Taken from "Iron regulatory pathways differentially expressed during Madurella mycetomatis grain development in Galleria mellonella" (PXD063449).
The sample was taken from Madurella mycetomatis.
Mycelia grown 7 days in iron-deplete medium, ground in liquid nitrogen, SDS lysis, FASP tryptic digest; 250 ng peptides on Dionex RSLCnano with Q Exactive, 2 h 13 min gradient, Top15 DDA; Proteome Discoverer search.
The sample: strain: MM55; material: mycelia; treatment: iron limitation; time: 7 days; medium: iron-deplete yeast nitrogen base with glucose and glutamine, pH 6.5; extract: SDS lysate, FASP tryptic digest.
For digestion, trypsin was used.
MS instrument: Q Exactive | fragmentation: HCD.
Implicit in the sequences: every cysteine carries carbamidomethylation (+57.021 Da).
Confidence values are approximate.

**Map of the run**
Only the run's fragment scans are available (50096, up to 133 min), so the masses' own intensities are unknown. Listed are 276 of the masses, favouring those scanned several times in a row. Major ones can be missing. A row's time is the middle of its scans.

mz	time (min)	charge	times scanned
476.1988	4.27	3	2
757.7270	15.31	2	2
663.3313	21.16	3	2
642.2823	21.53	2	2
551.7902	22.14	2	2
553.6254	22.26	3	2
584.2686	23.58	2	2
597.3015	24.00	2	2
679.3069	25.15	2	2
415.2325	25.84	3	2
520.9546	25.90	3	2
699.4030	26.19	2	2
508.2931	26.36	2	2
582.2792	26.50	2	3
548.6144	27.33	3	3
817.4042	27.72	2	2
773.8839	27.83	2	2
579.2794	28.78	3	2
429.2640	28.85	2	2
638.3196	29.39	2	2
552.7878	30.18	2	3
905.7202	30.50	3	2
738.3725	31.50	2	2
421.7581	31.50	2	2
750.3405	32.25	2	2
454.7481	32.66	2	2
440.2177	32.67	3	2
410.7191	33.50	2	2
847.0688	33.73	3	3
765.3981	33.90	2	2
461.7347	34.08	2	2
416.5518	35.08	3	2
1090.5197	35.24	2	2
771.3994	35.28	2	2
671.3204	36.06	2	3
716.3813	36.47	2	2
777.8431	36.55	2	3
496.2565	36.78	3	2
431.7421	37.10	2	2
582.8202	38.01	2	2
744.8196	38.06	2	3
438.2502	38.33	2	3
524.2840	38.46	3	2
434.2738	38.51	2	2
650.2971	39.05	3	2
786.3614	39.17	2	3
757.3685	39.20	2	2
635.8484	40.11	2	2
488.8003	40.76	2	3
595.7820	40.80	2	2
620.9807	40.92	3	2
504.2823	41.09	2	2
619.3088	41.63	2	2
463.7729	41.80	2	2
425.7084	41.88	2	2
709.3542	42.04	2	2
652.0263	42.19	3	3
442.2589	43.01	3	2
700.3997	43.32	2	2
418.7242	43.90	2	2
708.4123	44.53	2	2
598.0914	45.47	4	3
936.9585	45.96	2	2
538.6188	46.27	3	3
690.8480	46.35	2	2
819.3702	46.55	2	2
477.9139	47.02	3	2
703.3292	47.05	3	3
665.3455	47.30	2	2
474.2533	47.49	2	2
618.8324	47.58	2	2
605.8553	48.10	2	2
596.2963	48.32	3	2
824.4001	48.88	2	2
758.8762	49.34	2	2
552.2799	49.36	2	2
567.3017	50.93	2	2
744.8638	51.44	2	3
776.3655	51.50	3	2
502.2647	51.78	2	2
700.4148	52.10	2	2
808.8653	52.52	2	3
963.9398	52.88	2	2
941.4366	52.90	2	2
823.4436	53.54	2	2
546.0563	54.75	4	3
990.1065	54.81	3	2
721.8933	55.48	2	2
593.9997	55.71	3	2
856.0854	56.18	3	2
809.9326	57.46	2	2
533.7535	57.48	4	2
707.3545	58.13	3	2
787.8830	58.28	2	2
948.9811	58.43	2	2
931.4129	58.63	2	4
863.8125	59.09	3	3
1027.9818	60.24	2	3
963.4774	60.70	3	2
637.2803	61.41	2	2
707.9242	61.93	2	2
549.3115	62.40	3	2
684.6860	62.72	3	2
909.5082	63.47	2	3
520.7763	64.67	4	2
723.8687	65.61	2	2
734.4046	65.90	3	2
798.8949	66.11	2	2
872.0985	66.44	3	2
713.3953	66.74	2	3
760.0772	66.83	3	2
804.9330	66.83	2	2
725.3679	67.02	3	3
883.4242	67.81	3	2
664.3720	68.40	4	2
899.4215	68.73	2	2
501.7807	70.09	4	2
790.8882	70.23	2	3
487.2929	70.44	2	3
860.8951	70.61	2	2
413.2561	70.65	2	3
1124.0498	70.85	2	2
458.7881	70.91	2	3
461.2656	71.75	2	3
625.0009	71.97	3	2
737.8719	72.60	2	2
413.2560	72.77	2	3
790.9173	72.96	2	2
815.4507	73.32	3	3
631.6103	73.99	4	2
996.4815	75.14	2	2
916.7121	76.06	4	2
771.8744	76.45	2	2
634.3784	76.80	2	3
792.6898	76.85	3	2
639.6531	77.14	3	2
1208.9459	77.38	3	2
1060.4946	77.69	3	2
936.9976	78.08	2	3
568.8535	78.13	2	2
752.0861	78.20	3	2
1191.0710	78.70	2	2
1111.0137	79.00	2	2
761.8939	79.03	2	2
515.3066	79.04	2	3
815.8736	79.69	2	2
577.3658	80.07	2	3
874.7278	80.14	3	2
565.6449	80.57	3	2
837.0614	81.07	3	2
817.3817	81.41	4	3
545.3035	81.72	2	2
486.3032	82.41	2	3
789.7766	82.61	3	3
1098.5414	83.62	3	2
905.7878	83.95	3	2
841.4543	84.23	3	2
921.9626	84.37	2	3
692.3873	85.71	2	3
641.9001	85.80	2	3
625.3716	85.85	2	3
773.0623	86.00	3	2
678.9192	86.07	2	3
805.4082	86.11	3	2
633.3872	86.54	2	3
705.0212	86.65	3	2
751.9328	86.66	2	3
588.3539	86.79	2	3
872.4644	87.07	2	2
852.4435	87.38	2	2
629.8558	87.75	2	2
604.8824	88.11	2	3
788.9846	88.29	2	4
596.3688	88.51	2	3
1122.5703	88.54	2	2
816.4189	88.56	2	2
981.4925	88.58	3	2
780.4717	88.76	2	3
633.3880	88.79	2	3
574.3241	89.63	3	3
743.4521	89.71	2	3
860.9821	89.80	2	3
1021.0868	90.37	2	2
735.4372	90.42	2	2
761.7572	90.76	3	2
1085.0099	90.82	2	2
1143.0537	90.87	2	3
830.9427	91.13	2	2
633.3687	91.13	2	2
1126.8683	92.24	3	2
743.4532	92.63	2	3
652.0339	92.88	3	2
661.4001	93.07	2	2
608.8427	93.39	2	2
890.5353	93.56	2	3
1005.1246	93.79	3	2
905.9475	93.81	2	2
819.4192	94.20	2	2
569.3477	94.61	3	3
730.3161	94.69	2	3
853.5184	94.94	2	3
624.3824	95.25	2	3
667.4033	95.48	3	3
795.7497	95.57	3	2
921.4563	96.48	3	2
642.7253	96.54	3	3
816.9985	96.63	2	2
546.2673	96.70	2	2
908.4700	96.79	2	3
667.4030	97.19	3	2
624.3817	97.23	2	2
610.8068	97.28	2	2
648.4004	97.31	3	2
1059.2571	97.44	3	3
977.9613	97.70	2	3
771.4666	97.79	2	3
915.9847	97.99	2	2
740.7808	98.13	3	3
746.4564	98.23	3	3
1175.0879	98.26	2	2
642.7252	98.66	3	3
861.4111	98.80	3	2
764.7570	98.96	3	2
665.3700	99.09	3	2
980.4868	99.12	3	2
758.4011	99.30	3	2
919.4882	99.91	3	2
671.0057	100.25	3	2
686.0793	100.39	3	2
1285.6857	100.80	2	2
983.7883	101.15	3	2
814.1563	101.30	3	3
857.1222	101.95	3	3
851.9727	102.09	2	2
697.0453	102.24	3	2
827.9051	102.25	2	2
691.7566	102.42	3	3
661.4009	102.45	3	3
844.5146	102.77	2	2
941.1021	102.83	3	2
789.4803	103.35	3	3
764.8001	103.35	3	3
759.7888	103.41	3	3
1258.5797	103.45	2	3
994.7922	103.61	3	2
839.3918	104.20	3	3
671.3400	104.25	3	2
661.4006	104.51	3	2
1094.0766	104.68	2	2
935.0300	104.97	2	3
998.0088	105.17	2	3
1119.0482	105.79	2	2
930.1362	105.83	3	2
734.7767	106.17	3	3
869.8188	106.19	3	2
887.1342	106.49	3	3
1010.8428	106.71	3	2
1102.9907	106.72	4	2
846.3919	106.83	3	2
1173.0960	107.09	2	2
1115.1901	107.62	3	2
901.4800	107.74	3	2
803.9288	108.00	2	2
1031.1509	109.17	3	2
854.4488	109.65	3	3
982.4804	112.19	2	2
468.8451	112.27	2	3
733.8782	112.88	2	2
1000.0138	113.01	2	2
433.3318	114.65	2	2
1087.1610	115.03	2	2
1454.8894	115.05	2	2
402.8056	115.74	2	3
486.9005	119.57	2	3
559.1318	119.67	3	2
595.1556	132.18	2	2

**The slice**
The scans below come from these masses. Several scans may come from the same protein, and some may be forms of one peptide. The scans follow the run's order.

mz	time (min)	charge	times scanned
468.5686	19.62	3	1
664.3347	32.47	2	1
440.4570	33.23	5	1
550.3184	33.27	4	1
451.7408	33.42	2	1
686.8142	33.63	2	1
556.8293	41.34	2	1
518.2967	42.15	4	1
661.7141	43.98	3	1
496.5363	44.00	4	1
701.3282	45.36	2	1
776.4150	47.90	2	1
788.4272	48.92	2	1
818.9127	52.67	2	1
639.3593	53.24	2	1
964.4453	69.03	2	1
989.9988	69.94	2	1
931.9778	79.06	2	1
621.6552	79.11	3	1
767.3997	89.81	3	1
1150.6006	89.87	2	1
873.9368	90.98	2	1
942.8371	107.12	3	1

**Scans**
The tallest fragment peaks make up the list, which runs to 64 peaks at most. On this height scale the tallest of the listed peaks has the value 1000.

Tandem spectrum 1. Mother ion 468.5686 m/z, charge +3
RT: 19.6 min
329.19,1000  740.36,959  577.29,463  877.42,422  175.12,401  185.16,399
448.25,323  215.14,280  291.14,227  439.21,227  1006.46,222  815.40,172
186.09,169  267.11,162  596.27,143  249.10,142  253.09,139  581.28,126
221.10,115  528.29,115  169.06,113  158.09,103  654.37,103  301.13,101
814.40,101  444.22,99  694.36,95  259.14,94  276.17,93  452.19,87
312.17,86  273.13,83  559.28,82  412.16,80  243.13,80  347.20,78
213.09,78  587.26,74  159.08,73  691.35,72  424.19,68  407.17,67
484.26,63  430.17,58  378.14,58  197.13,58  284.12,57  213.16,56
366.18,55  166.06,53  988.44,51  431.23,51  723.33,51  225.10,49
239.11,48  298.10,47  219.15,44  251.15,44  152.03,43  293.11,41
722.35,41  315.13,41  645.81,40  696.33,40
Best hit: no reliable match

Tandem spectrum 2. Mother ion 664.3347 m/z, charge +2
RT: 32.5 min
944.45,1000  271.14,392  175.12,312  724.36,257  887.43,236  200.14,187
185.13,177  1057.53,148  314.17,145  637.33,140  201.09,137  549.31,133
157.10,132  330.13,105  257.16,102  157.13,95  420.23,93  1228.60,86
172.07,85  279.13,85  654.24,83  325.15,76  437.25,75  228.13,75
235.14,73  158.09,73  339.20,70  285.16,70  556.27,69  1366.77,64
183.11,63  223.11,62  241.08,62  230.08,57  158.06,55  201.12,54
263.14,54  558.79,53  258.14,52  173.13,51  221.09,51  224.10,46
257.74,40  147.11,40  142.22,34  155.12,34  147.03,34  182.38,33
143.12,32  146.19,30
Best hit: VGNIGYSAEYVR
Chance of being right: 0.99
Runners-up: none found
Protein: chitin synthase (MMYC01_202225, A0A175WEW8)
Matched peaks: b2 (157.10) | y1-NH3 (158.09) | internal GN (172.07) | y1 (175.12) | internal NI-CO (200.14) | internal AE (201.09) | internal GY (221.09) | internal NI (228.13) | internal YV-CO (235.14) | y2-NH3 (257.16) | internal YV (263.14) | b3 (271.14) | internal GNI (285.16) | y3-NH3 (420.23) | y3 (437.25) | y5 (637.33) | y6 (724.36) | y7 (887.43) | y8 (944.45) | y9 (1057.53) | y11 (1228.60)

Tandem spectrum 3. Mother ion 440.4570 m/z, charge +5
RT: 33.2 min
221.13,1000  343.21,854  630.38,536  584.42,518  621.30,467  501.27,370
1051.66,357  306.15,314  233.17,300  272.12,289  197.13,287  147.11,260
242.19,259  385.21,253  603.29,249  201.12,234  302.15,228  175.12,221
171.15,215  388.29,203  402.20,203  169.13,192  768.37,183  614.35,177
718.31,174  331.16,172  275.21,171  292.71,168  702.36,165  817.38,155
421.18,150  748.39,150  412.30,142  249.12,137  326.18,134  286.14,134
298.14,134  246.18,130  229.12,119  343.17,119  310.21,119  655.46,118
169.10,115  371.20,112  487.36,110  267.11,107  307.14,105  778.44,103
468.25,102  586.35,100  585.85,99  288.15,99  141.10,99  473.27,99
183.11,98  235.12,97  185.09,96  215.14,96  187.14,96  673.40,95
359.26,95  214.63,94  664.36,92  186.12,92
Best hit: SKDAVIIDPAHPAEVAPVLKK
Chance of being right: 0.99
Runners-up: none found
Protein: hydroxyacylglutathione hydrolase (MMYC01_204199, A0A175W4D4)
Matched peaks: y1 (147.11) | y2 (275.21) | internal DAV (286.14) | y5++ (292.71) | internal PAE (298.14) | internal PAH (306.15) | internal PVL (310.21) | b3 (331.16) | y3 (388.29) | b4 (402.20) | internal DPAH (421.18) | internal PAEVA (468.25) | a5 (473.27) | y4 (487.36) | b5 (501.27) | y5 (584.42) | y11-H2O++ (585.85) | y11-NH3++ (586.35) | internal PAHPAE (603.29) | b6 (614.35) | y12++ (630.38) | y6 (655.46) | y10 (1051.66)

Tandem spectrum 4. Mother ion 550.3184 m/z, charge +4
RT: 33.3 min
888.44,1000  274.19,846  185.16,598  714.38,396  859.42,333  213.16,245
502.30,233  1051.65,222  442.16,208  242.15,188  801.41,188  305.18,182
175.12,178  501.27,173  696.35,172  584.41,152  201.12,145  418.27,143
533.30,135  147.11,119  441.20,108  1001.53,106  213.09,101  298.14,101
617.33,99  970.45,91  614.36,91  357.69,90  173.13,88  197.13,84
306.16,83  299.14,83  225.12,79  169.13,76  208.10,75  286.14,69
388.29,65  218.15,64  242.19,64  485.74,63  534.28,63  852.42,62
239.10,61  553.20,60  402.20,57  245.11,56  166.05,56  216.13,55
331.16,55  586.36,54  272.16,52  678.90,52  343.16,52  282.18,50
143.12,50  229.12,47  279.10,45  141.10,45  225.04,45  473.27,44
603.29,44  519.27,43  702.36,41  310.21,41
Same neutral mass as scan 3, in a different charge state and at about the same time. The peaks in common include scan 3's b3, b4, b5, b6, y1, y3, y5 and y10.
Best hit: SKDAVIIDPAHPAEVAPVLKK
Chance of being right: 0.90
Runners-up: none found
Protein: hydroxyacylglutathione hydrolase (MMYC01_204199, A0A175W4D4)
Matched peaks: y1 (147.11) | b2 (216.13) | b3 (331.16) | y3 (388.29) | b4 (402.20) | a5 (473.27) | b5 (501.27) | y5 (584.41) | a6 (586.36) | b6 (614.36) | y13++ (678.90) | y10 (1051.65)

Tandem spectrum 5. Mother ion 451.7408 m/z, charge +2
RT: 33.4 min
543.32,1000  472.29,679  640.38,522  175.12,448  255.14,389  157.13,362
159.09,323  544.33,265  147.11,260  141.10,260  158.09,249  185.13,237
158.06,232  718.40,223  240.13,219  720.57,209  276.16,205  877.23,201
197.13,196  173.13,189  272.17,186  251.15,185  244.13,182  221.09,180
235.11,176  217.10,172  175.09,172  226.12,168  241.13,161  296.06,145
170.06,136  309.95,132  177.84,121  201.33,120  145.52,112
Best hit: FDPASIPR
Chance of being right: 0.90
Runners-up: none found
Protein: chitin synthase (MMYC01_202225, A0A175WEW8)
Matched peaks: y1-NH3 (158.09) | y1 (175.12) | a2 (235.11) | y2-NH3 (255.14) | y2 (272.17) | y4 (472.29) | y5 (543.32) | y6 (640.38)

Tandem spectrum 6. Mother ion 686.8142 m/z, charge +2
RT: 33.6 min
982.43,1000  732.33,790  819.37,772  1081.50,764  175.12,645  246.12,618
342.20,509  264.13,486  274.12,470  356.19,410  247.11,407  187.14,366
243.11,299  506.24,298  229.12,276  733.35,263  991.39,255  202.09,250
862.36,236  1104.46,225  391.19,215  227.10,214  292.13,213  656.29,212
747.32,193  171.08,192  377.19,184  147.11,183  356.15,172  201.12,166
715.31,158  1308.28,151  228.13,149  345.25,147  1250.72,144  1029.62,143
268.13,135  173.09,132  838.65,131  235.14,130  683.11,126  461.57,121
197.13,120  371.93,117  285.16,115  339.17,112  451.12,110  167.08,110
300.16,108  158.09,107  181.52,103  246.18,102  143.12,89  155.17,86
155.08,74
Best hit: QYVYSPEEMAR
Chance of being right: 0.99
Runners-up: none found
Protein: chitin synthase (MMYC01_202225, A0A175WEW8)
Matched peaks: y1-NH3 (158.09) | y1 (175.12) | internal PE (227.10) | a2 (264.13) | b2-H2O (274.12) | b2 (292.13) | y3 (377.19) | b3 (391.19) | y4 (506.24) | y6-NH3 (715.31) | y6 (732.33) | y7 (819.37) | y8 (982.43) | y9 (1081.50)

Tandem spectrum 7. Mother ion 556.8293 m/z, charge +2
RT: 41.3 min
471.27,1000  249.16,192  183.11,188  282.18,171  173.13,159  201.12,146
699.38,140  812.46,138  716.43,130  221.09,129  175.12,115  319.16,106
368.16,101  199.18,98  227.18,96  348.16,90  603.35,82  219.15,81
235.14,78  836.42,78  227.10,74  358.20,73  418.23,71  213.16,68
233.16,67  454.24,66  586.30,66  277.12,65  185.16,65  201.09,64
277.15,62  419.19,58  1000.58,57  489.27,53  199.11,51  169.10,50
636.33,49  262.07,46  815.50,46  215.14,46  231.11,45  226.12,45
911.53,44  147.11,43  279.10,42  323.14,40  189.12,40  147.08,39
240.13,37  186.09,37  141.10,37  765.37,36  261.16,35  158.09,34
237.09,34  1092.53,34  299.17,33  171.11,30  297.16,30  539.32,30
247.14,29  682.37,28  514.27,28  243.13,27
Best hit: VTVLLDPAGAR isolated at M+1
Chance of being right: 0.99
Runners-up: none found
Protein: chitin synthase (MMYC01_202225, A0A175WEW8)
Matched peaks: internal PA-CO (141.10) | y1-NH3 (158.09) | internal PA (169.10) | a2 (173.13) | y1 (175.12) | b2-H2O (183.11) | internal VL-CO (185.16) | internal LL-CO (199.18) | b2 (201.12) | internal VL (213.16) | internal PAG (226.12) | internal LL (227.18) | b3-H2O (282.18) | internal PAGA (297.16) | y5-NH3 (454.24) | y5 (471.27) | y6 (586.30) | y7 (699.38) | y8 (812.46) | y9 (911.53)

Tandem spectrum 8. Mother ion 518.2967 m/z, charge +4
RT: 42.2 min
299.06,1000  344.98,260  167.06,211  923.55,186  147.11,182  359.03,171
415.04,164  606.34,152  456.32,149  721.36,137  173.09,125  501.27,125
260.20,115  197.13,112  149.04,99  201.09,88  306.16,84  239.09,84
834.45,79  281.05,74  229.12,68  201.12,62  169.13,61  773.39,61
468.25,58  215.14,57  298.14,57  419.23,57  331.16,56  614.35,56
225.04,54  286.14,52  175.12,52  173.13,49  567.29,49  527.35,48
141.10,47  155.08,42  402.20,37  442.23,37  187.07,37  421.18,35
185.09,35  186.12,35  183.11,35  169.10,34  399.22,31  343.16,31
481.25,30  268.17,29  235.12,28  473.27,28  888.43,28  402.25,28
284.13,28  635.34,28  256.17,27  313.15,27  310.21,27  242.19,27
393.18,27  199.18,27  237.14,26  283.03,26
Against scan 4, the neutral mass is about 128.09 Da lighter. The peaks in common include that scan's b3, b4, b5, b6 and y1. Moved by the same mass: that scan's y3 to 260.20 (y2 here), y5 to 456.32 (y4 here), y10 to 923.55 (y9 here).
Best hit: SKDAVIIDPAHPAEVAPVLK
Chance of being right: 0.90
Runners-up: none found
Protein: hydroxyacylglutathione hydrolase (MMYC01_204199, A0A175W4D4)
Matched peaks: y1 (147.11) | y2-H2O (242.19) | y2 (260.20) | internal VAP (268.17) | internal DPA (284.13) | internal DAV (286.14) | internal PAE (298.14) | internal PAH (306.16) | internal PVL (310.21) | b3-H2O (313.15) | b3 (331.16) | internal DAVI (399.22) | b4 (402.20) | internal DPAH (421.18) | y4 (456.32) | internal PAEVA (468.25) | a5 (473.27) | b5 (501.27) | y5 (527.35) | b6 (614.35) | y9 (923.55)

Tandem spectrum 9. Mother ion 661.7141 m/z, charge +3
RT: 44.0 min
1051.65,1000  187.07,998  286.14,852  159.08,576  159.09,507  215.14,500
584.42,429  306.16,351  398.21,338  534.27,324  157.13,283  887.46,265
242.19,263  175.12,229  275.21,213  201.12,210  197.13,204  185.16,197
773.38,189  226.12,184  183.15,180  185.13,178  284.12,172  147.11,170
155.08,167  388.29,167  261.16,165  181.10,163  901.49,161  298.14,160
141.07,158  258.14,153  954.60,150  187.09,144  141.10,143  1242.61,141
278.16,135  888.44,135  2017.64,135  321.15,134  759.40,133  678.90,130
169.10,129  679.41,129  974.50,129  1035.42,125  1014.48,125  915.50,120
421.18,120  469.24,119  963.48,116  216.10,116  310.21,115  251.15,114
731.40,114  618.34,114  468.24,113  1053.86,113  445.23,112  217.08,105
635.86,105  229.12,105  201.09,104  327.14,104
Relative to scan 4, the neutral mass is about 215.12 Da lighter. Recurring here: scan 4's y1, y3, y5 and y10. Moved by the same mass: that scan's b4 to 187.07 (b2 here), b5 to 286.14 (b3 here).
Best hit: DAVIIDPAHPAEVAPVLKK
Chance of being right: 0.99
Runners-up: none found
Protein: hydroxyacylglutathione hydrolase (MMYC01_204199, A0A175W4D4)
Matched peaks: y1 (147.11) | a2 (159.08) | b2 (187.07) | a3 (258.14) | y2 (275.21) | internal DPA (284.12) | b3 (286.14) | internal PAE (298.14) | internal PAH (306.16) | internal PVL (310.21) | y3 (388.29) | y5 (584.42) | y9 (954.60) | y10 (1051.65)

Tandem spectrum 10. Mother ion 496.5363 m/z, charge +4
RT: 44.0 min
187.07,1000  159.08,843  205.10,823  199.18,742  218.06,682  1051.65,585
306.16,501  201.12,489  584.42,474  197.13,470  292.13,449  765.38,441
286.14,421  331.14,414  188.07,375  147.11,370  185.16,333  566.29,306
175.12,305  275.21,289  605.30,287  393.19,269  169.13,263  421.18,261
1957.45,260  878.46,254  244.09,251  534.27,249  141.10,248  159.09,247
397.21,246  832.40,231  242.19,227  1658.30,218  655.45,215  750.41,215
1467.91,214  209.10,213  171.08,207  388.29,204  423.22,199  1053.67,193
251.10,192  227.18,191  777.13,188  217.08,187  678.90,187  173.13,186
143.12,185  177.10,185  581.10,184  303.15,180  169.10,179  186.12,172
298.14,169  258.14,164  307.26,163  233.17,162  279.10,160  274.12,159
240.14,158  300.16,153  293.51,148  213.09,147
The same neutral mass as scan 9, in a different charge state and at about the same time. Recurring here: scan 9's b2, b3, y1, y2, y3, y5 and y10.
Best hit: DAVIIDPAHPAEVAPVLKK
Chance of being right: 0.99
Runners-up: none found
Protein: hydroxyacylglutathione hydrolase (MMYC01_204199, A0A175W4D4)
Matched peaks: y1 (147.11) | a2 (159.08) | b2 (187.07) | a3 (258.14) | y2 (275.21) | b3 (286.14) | internal PAE (298.14) | internal PAH (306.16) | y3 (388.29) | internal IDPA (397.21) | internal DPAH (421.18) | y5 (584.42) | y6 (655.45) | y13++ (678.90) | y10 (1051.65)

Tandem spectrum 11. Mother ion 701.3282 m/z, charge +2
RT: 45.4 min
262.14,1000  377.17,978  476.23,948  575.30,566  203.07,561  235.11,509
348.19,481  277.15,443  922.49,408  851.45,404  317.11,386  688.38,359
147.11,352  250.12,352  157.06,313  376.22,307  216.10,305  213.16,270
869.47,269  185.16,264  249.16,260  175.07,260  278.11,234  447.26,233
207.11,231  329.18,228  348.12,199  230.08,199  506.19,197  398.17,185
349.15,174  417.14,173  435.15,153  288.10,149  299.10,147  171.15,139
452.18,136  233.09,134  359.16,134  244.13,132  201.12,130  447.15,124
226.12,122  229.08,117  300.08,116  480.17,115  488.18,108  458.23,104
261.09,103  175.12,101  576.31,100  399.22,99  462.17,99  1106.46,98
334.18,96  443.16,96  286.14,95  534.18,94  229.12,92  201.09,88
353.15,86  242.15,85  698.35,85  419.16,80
Best hit: SDNYAYLVVDDK
Chance of being right: 0.99
Runners-up: none found
Protein: hydroxyacylglutathione hydrolase (MMYC01_204199, A0A175W4D4)
Matched peaks: y1 (147.11) | a2 (175.07) | internal LV-CO (185.16) | b2 (203.07) | internal YA-CO (207.11) | internal LV (213.16) | internal DN (230.08) | internal YA (235.11) | y2-H2O (244.13) | internal YL-CO (249.16) | internal NY-CO (250.12) | y2 (262.14) | internal YL (277.15) | internal NY (278.11) | b3-H2O (299.10) | b3-NH3 (300.08) | b3 (317.11) | internal AYL (348.19) | internal NYA (349.15) | y3-H2O (359.16) | internal YLV (376.22) | y3 (377.17) | internal YAY (398.17) | internal AYLV (447.26) | a4 (452.18) | y4-H2O (458.23) | b4-H2O (462.17) | y4 (476.23) | b4 (480.17) | b5-NH3 (534.18) | y5 (575.30) | y6 (688.38) | y7 (851.45) | y8 (922.49)

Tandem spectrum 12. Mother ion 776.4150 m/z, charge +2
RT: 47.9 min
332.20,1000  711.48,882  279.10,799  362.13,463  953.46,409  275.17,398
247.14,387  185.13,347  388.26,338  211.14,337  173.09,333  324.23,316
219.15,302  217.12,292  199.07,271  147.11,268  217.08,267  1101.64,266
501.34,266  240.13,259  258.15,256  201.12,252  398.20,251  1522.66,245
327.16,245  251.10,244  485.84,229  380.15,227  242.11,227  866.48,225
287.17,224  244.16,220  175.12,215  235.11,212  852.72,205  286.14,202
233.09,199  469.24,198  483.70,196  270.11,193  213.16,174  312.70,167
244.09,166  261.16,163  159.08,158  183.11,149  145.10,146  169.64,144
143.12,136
Best hit: YDTASTTTPLLIGAK
Chance of being right: 0.99
Runners-up: none found
Protein: chitin synthase (MMYC01_202225, A0A175WEW8)
Matched peaks: y1 (147.11) | y2-NH3 (201.12) | a2 (251.10) | y3-NH3 (258.15) | y3 (275.17) | b2 (279.10) | internal PLL (324.23) | b3-H2O (362.13) | b3 (380.15) | y4 (388.26) | y5 (501.34) | y7 (711.48) | y11 (1101.64)

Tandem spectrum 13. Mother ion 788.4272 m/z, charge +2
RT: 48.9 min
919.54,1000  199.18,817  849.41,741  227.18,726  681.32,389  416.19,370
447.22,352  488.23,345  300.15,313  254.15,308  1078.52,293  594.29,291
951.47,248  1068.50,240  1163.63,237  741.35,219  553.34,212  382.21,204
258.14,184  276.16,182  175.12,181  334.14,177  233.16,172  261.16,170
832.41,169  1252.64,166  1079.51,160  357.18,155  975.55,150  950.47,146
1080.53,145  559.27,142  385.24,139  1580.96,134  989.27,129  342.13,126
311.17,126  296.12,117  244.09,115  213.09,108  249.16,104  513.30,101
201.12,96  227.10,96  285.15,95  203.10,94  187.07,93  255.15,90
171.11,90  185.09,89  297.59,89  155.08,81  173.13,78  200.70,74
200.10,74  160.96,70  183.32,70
Best hit: LLLSAGATPASFGNEK
Chance of being right: 0.90
Runners-up: none found
Protein: chitin synthase (MMYC01_202225, A0A175WEW8)
Matched peaks: a2 (199.18) | internal AGA (200.10) | b2 (227.18) | y2-H2O (258.14) | y2 (276.16) | internal TPAS (357.18) | internal LLSA (385.24) | y4 (447.22) | y5 (594.29) | y6 (681.32) | y8 (849.41) | y9 (950.47) | y11 (1078.52)

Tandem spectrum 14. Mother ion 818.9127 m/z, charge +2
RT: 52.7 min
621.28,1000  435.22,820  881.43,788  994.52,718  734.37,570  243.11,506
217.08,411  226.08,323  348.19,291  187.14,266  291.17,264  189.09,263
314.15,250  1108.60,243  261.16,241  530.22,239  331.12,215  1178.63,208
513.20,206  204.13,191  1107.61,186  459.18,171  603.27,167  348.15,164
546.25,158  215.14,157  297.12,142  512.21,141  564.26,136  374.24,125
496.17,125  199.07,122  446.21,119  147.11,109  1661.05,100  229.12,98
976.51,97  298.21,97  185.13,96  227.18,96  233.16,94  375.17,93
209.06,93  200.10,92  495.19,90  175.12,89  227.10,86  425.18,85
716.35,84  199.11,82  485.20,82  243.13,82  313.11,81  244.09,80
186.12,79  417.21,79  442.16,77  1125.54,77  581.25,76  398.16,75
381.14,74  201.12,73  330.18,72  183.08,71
Best hit: SENQAILFLGESGSGK
Chance of being right: 0.99
Runners-up: none found
Protein: chitin synthase (MMYC01_202225, A0A175WEW8)
Matched peaks: y1 (147.11) | internal AI (185.13) | y2-H2O (186.12) | a2 (189.09) | b2-H2O (199.07) | internal QA (200.10) | y2 (204.13) | b2 (217.08) | internal EN-H2O (226.08) | internal IL (227.18) | internal LF-CO (233.16) | internal NQ (243.11) | internal EN (244.09) | internal LF (261.16) | y3 (291.17) | internal AIL (298.21) | b3-H2O (313.11) | internal NQA (314.15) | y4-H2O (330.18) | b3 (331.12) | y4 (348.19) | internal ILF (374.24) | y5-H2O (417.21) | y5 (435.22) | b4-NH3 (442.16) | b4 (459.18) | b5-H2O (512.21) | b5-NH3 (513.20) | b5 (530.22) | y6-H2O (546.25) | y6 (564.26) | y7-H2O (603.27) | y7 (621.28) | y8-H2O (716.35) | y8 (734.37) | y9 (881.43) | y10-H2O (976.51) | y10 (994.52) | y11 (1107.61) | y11 13C (1108.60) | y12 (1178.63)

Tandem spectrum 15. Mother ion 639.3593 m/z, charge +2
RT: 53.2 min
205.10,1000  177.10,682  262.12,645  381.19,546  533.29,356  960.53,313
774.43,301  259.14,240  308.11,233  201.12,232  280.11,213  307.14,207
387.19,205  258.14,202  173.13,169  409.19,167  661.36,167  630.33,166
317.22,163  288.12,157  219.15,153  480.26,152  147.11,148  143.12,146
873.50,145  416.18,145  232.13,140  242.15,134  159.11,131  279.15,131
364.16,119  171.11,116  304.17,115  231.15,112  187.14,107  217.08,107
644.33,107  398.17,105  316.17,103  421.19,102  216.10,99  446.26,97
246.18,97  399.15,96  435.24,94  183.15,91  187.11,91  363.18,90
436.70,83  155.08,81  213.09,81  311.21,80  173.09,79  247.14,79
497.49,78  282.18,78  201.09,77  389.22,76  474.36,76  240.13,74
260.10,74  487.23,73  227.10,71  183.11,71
Best hit: FGLSVLQSEAVK
Chance of being right: 0.99
Runners-up: none found
Protein: hydroxyacylglutathione hydrolase (MMYC01_204199, A0A175W4D4)
Matched peaks: y1 (147.11) | a2 (177.10) | b2 (205.10) | internal GLS-H2O (240.13) | y2 (246.18) | internal GLS (258.14) | y3 (317.22) | internal QSEA (416.18) | y4 (446.26) | y5 (533.29) | y6-NH3 (644.33) | y6 (661.36) | y7 (774.43) | y8 (873.50) | y9 (960.53)

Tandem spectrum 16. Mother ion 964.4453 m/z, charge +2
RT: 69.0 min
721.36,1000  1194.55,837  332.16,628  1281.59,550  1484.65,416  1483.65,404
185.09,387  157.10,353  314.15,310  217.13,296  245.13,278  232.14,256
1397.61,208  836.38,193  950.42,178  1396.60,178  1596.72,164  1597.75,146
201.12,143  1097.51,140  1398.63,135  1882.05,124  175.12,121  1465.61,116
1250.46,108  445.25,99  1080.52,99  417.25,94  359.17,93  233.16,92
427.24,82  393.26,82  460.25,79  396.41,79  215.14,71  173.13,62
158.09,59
Best hit: SPFLSDSPFNDGGFVEGR
Chance of being right: 0.99
Runners-up: none found
Protein: Frizzled/smoothened-like sans CRD protein B (MMYC01_204326, A0A175WA20)
Matched peaks: a2 (157.10) | y1-NH3 (158.09) | internal LS-CO (173.13) | y1 (175.12) | b2 (185.09) | internal LS (201.12) | internal PF-CO (217.13) | y2 (232.14) | internal PF (245.13) | b3-H2O (314.15) | b3 (332.16) | internal PFN (359.17) | a4 (417.25) | b4-H2O (427.24) | b4 (445.25) | y4 (460.25) | y7 (721.36) | y8 (836.38) | y9 (950.42) | y10 (1097.51) | y11 (1194.55) | y12 (1281.59) | y13 (1396.60) | y13 13C (1397.61) | y14-H2O (1465.61) | y14 (1483.65) | y14 13C (1484.65) | y15 (1596.72)

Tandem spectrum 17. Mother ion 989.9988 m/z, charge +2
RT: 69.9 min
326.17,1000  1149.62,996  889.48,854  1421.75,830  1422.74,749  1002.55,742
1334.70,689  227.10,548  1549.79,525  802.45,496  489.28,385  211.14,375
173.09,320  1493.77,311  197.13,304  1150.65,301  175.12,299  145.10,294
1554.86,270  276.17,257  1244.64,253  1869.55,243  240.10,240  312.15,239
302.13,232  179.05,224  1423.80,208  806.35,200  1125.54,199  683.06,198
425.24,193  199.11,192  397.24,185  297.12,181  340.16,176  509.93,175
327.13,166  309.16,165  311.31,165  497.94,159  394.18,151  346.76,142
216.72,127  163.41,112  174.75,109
Best hit: TAEQGASGQFLSALENVTR
Chance of being right: 0.99
Runners-up: none found
Protein: chitin synthase (MMYC01_202225, A0A175WEW8)
Matched peaks: a2 (145.10) | b2 (173.09) | y1 (175.12) | y2 (276.17) | b3 (302.13) | y4 (489.28) | y7 (802.45) | y8 (889.48) | y9 (1002.55) | y10 (1149.62) | y12 (1334.70) | y13 (1421.75) | y15 (1549.79)

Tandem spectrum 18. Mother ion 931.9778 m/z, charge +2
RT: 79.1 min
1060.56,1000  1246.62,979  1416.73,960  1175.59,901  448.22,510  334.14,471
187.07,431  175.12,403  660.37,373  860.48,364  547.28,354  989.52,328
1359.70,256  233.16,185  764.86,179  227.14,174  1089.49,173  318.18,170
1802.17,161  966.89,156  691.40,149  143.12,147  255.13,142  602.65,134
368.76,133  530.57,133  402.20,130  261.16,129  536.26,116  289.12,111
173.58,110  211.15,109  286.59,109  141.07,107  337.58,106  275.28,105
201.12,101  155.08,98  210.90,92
Best hit: GEFLGLADAETVLVGSER
Chance of being right: 0.99
Runners-up: none found
Protein: chitin synthase (MMYC01_202225, A0A175WEW8)
Matched peaks: y1 (175.12) | b2 (187.07) | internal TV (201.12) | internal FL-CO (233.16) | internal FL (261.16) | internal FLG (318.18) | b3 (334.14) | y4 (448.22) | y5 (547.28) | y6 (660.37) | y8 (860.48) | y9 (989.52) | y10 (1060.56) | y11 (1175.59) | y12 (1246.62) | y13 (1359.70) | y14 (1416.73)

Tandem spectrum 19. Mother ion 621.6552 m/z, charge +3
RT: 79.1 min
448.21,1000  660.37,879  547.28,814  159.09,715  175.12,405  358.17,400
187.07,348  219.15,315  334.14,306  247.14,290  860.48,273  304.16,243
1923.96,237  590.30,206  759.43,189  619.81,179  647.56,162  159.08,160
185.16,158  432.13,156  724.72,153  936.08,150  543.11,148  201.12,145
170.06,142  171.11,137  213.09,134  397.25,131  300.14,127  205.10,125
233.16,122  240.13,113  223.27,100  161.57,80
The same neutral mass as scan 18, at another charge and at about the same time. The peaks in common include that scan's b2, b3, y1, y4, y5, y6 and y8.
Best hit: GEFLGLADAETVLVGSER
Chance of being right: 0.99
Runners-up: none found
Protein: chitin synthase (MMYC01_202225, A0A175WEW8)
Matched peaks: a2 (159.08) | internal LG (171.11) | y1 (175.12) | b2 (187.07) | internal TV (201.12) | y2 (304.16) | b3 (334.14) | y4 (448.21) | y5 (547.28) | y6 (660.37) | y7 (759.43) | y8 (860.48)

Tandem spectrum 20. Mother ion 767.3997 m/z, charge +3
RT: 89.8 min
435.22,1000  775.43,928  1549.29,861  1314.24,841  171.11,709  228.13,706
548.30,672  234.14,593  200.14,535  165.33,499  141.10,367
Best hit: GLVEENGEVISGDLLNLINSSK
Chance of being right: 0.60
Runners-up: none found
Protein: chitin synthase (MMYC01_202225, A0A175WEW8), if the peptide is right
Matched peaks: b2 (171.11) | internal LN-CO (200.14) | internal LN (228.13) | y2 (234.14) | y4 (435.22) | y5 (548.30) | y7 (775.43)

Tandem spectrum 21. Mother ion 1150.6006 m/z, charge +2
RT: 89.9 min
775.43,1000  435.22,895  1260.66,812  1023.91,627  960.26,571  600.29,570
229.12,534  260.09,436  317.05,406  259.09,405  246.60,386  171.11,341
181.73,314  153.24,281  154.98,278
Best hit: GLVEENGEVISGDLLNLINSSK
Chance of being right: 0.60
Runners-up: none found
Protein: chitin synthase (MMYC01_202225, A0A175WEW8), if the peptide is right
Matched peaks: b2 (171.11) | internal SGD (260.09) | y4 (435.22) | y7 (775.43) | y12 (1260.66)

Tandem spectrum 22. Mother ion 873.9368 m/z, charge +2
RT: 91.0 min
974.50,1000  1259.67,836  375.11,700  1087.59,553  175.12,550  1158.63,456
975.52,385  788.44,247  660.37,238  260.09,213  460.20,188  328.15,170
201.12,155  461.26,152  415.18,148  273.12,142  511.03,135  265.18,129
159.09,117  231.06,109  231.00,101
Best hit: SGDDITALWQSLGIDR
Chance of being right: 0.99
Runners-up: none found
Protein: chitin synthase (MMYC01_202225, A0A175WEW8)
Matched peaks: imm. W (159.09) | y1 (175.12) | internal SL (201.12) | internal DD (231.06) | b3 (260.09) | y2-NH3 (273.12) | b4 (375.11) | y6 (660.37) | y8 (974.50) | y9 (1087.59) | y10 (1158.63) | y11 (1259.67)

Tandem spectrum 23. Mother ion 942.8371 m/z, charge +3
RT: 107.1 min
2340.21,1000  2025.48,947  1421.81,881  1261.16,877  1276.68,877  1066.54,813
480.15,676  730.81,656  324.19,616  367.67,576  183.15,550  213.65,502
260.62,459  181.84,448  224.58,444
Best hit: IVLDILGVSEAVDPEPLSFESLGEGLK
Chance of being right: 0.60
Runners-up: none found
Protein: chitin synthase (MMYC01_202225, A0A175WEW8), if the peptide is right
Matched peaks: y10 (1066.54) | y12 (1276.68) | b14 (1421.81)

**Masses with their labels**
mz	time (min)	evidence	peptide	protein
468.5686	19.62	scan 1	unassigned	-
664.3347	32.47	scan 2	VGNIGYSAEYVR	chitin synthase (A0A175WEW8)
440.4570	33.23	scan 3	SKDAVIIDPAHPAEVAPVLKK	hydroxyacylglutathione hydrolase (A0A175W4D4)
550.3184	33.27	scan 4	SKDAVIIDPAHPAEVAPVLKK	hydroxyacylglutathione hydrolase (A0A175W4D4)
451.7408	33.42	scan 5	FDPASIPR	chitin synthase (A0A175WEW8)
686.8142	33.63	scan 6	QYVYSPEEMAR	chitin synthase (A0A175WEW8)
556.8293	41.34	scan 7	VTVLLDPAGAR isolated at M+1	chitin synthase (A0A175WEW8)
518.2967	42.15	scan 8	SKDAVIIDPAHPAEVAPVLK	hydroxyacylglutathione hydrolase (A0A175W4D4)
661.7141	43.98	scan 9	DAVIIDPAHPAEVAPVLKK	hydroxyacylglutathione hydrolase (A0A175W4D4)
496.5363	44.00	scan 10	DAVIIDPAHPAEVAPVLKK	hydroxyacylglutathione hydrolase (A0A175W4D4)
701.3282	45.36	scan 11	SDNYAYLVVDDK	hydroxyacylglutathione hydrolase (A0A175W4D4)
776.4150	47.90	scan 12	YDTASTTTPLLIGAK	chitin synthase (A0A175WEW8)
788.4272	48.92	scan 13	LLLSAGATPASFGNEK	chitin synthase (A0A175WEW8)
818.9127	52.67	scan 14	SENQAILFLGESGSGK	chitin synthase (A0A175WEW8)
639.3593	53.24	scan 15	FGLSVLQSEAVK	hydroxyacylglutathione hydrolase (A0A175W4D4)
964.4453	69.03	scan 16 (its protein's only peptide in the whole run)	SPFLSDSPFNDGGFVEGR	Frizzled/smoothened-like sans CRD protein B (A0A175WA20) (rests on one peptide)
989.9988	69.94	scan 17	TAEQGASGQFLSALENVTR	chitin synthase (A0A175WEW8)
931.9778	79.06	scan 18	GEFLGLADAETVLVGSER	chitin synthase (A0A175WEW8)
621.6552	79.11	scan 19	GEFLGLADAETVLVGSER	chitin synthase (A0A175WEW8)
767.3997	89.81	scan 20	GLVEENGEVISGDLLNLINSSK (uncertain)	chitin synthase (A0A175WEW8), if the peptide is right
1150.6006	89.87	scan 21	GLVEENGEVISGDLLNLINSSK (uncertain)	chitin synthase (A0A175WEW8), if the peptide is right
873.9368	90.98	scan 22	SGDDITALWQSLGIDR	chitin synthase (A0A175WEW8)
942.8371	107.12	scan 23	IVLDILGVSEAVDPEPLSFESLGEGLK (uncertain)	chitin synthase (A0A175WEW8), if the peptide is right

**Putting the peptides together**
- Scans 2, 5, 6, 7, 12, 13, 14, 17, 18, 19 and 22: 10 peptides of chitin synthase (MMYC01_202225, A0A175WEW8). These scans cover residues 96-111, 166-180, 348-358, 642-660, 719-736, 806-821, 944-954, 1075-1086, 1145-1160 and 1694-1701 of its 1866 residues. Scans 20, 21 and 23 may belong here too.
- Scans 3, 4, 8, 9, 10, 11 and 15: 5 peptides of hydroxyacylglutathione hydrolase (MMYC01_204199, A0A175W4D4). These scans cover residues 13-45 and 186-197 of its 273 residues.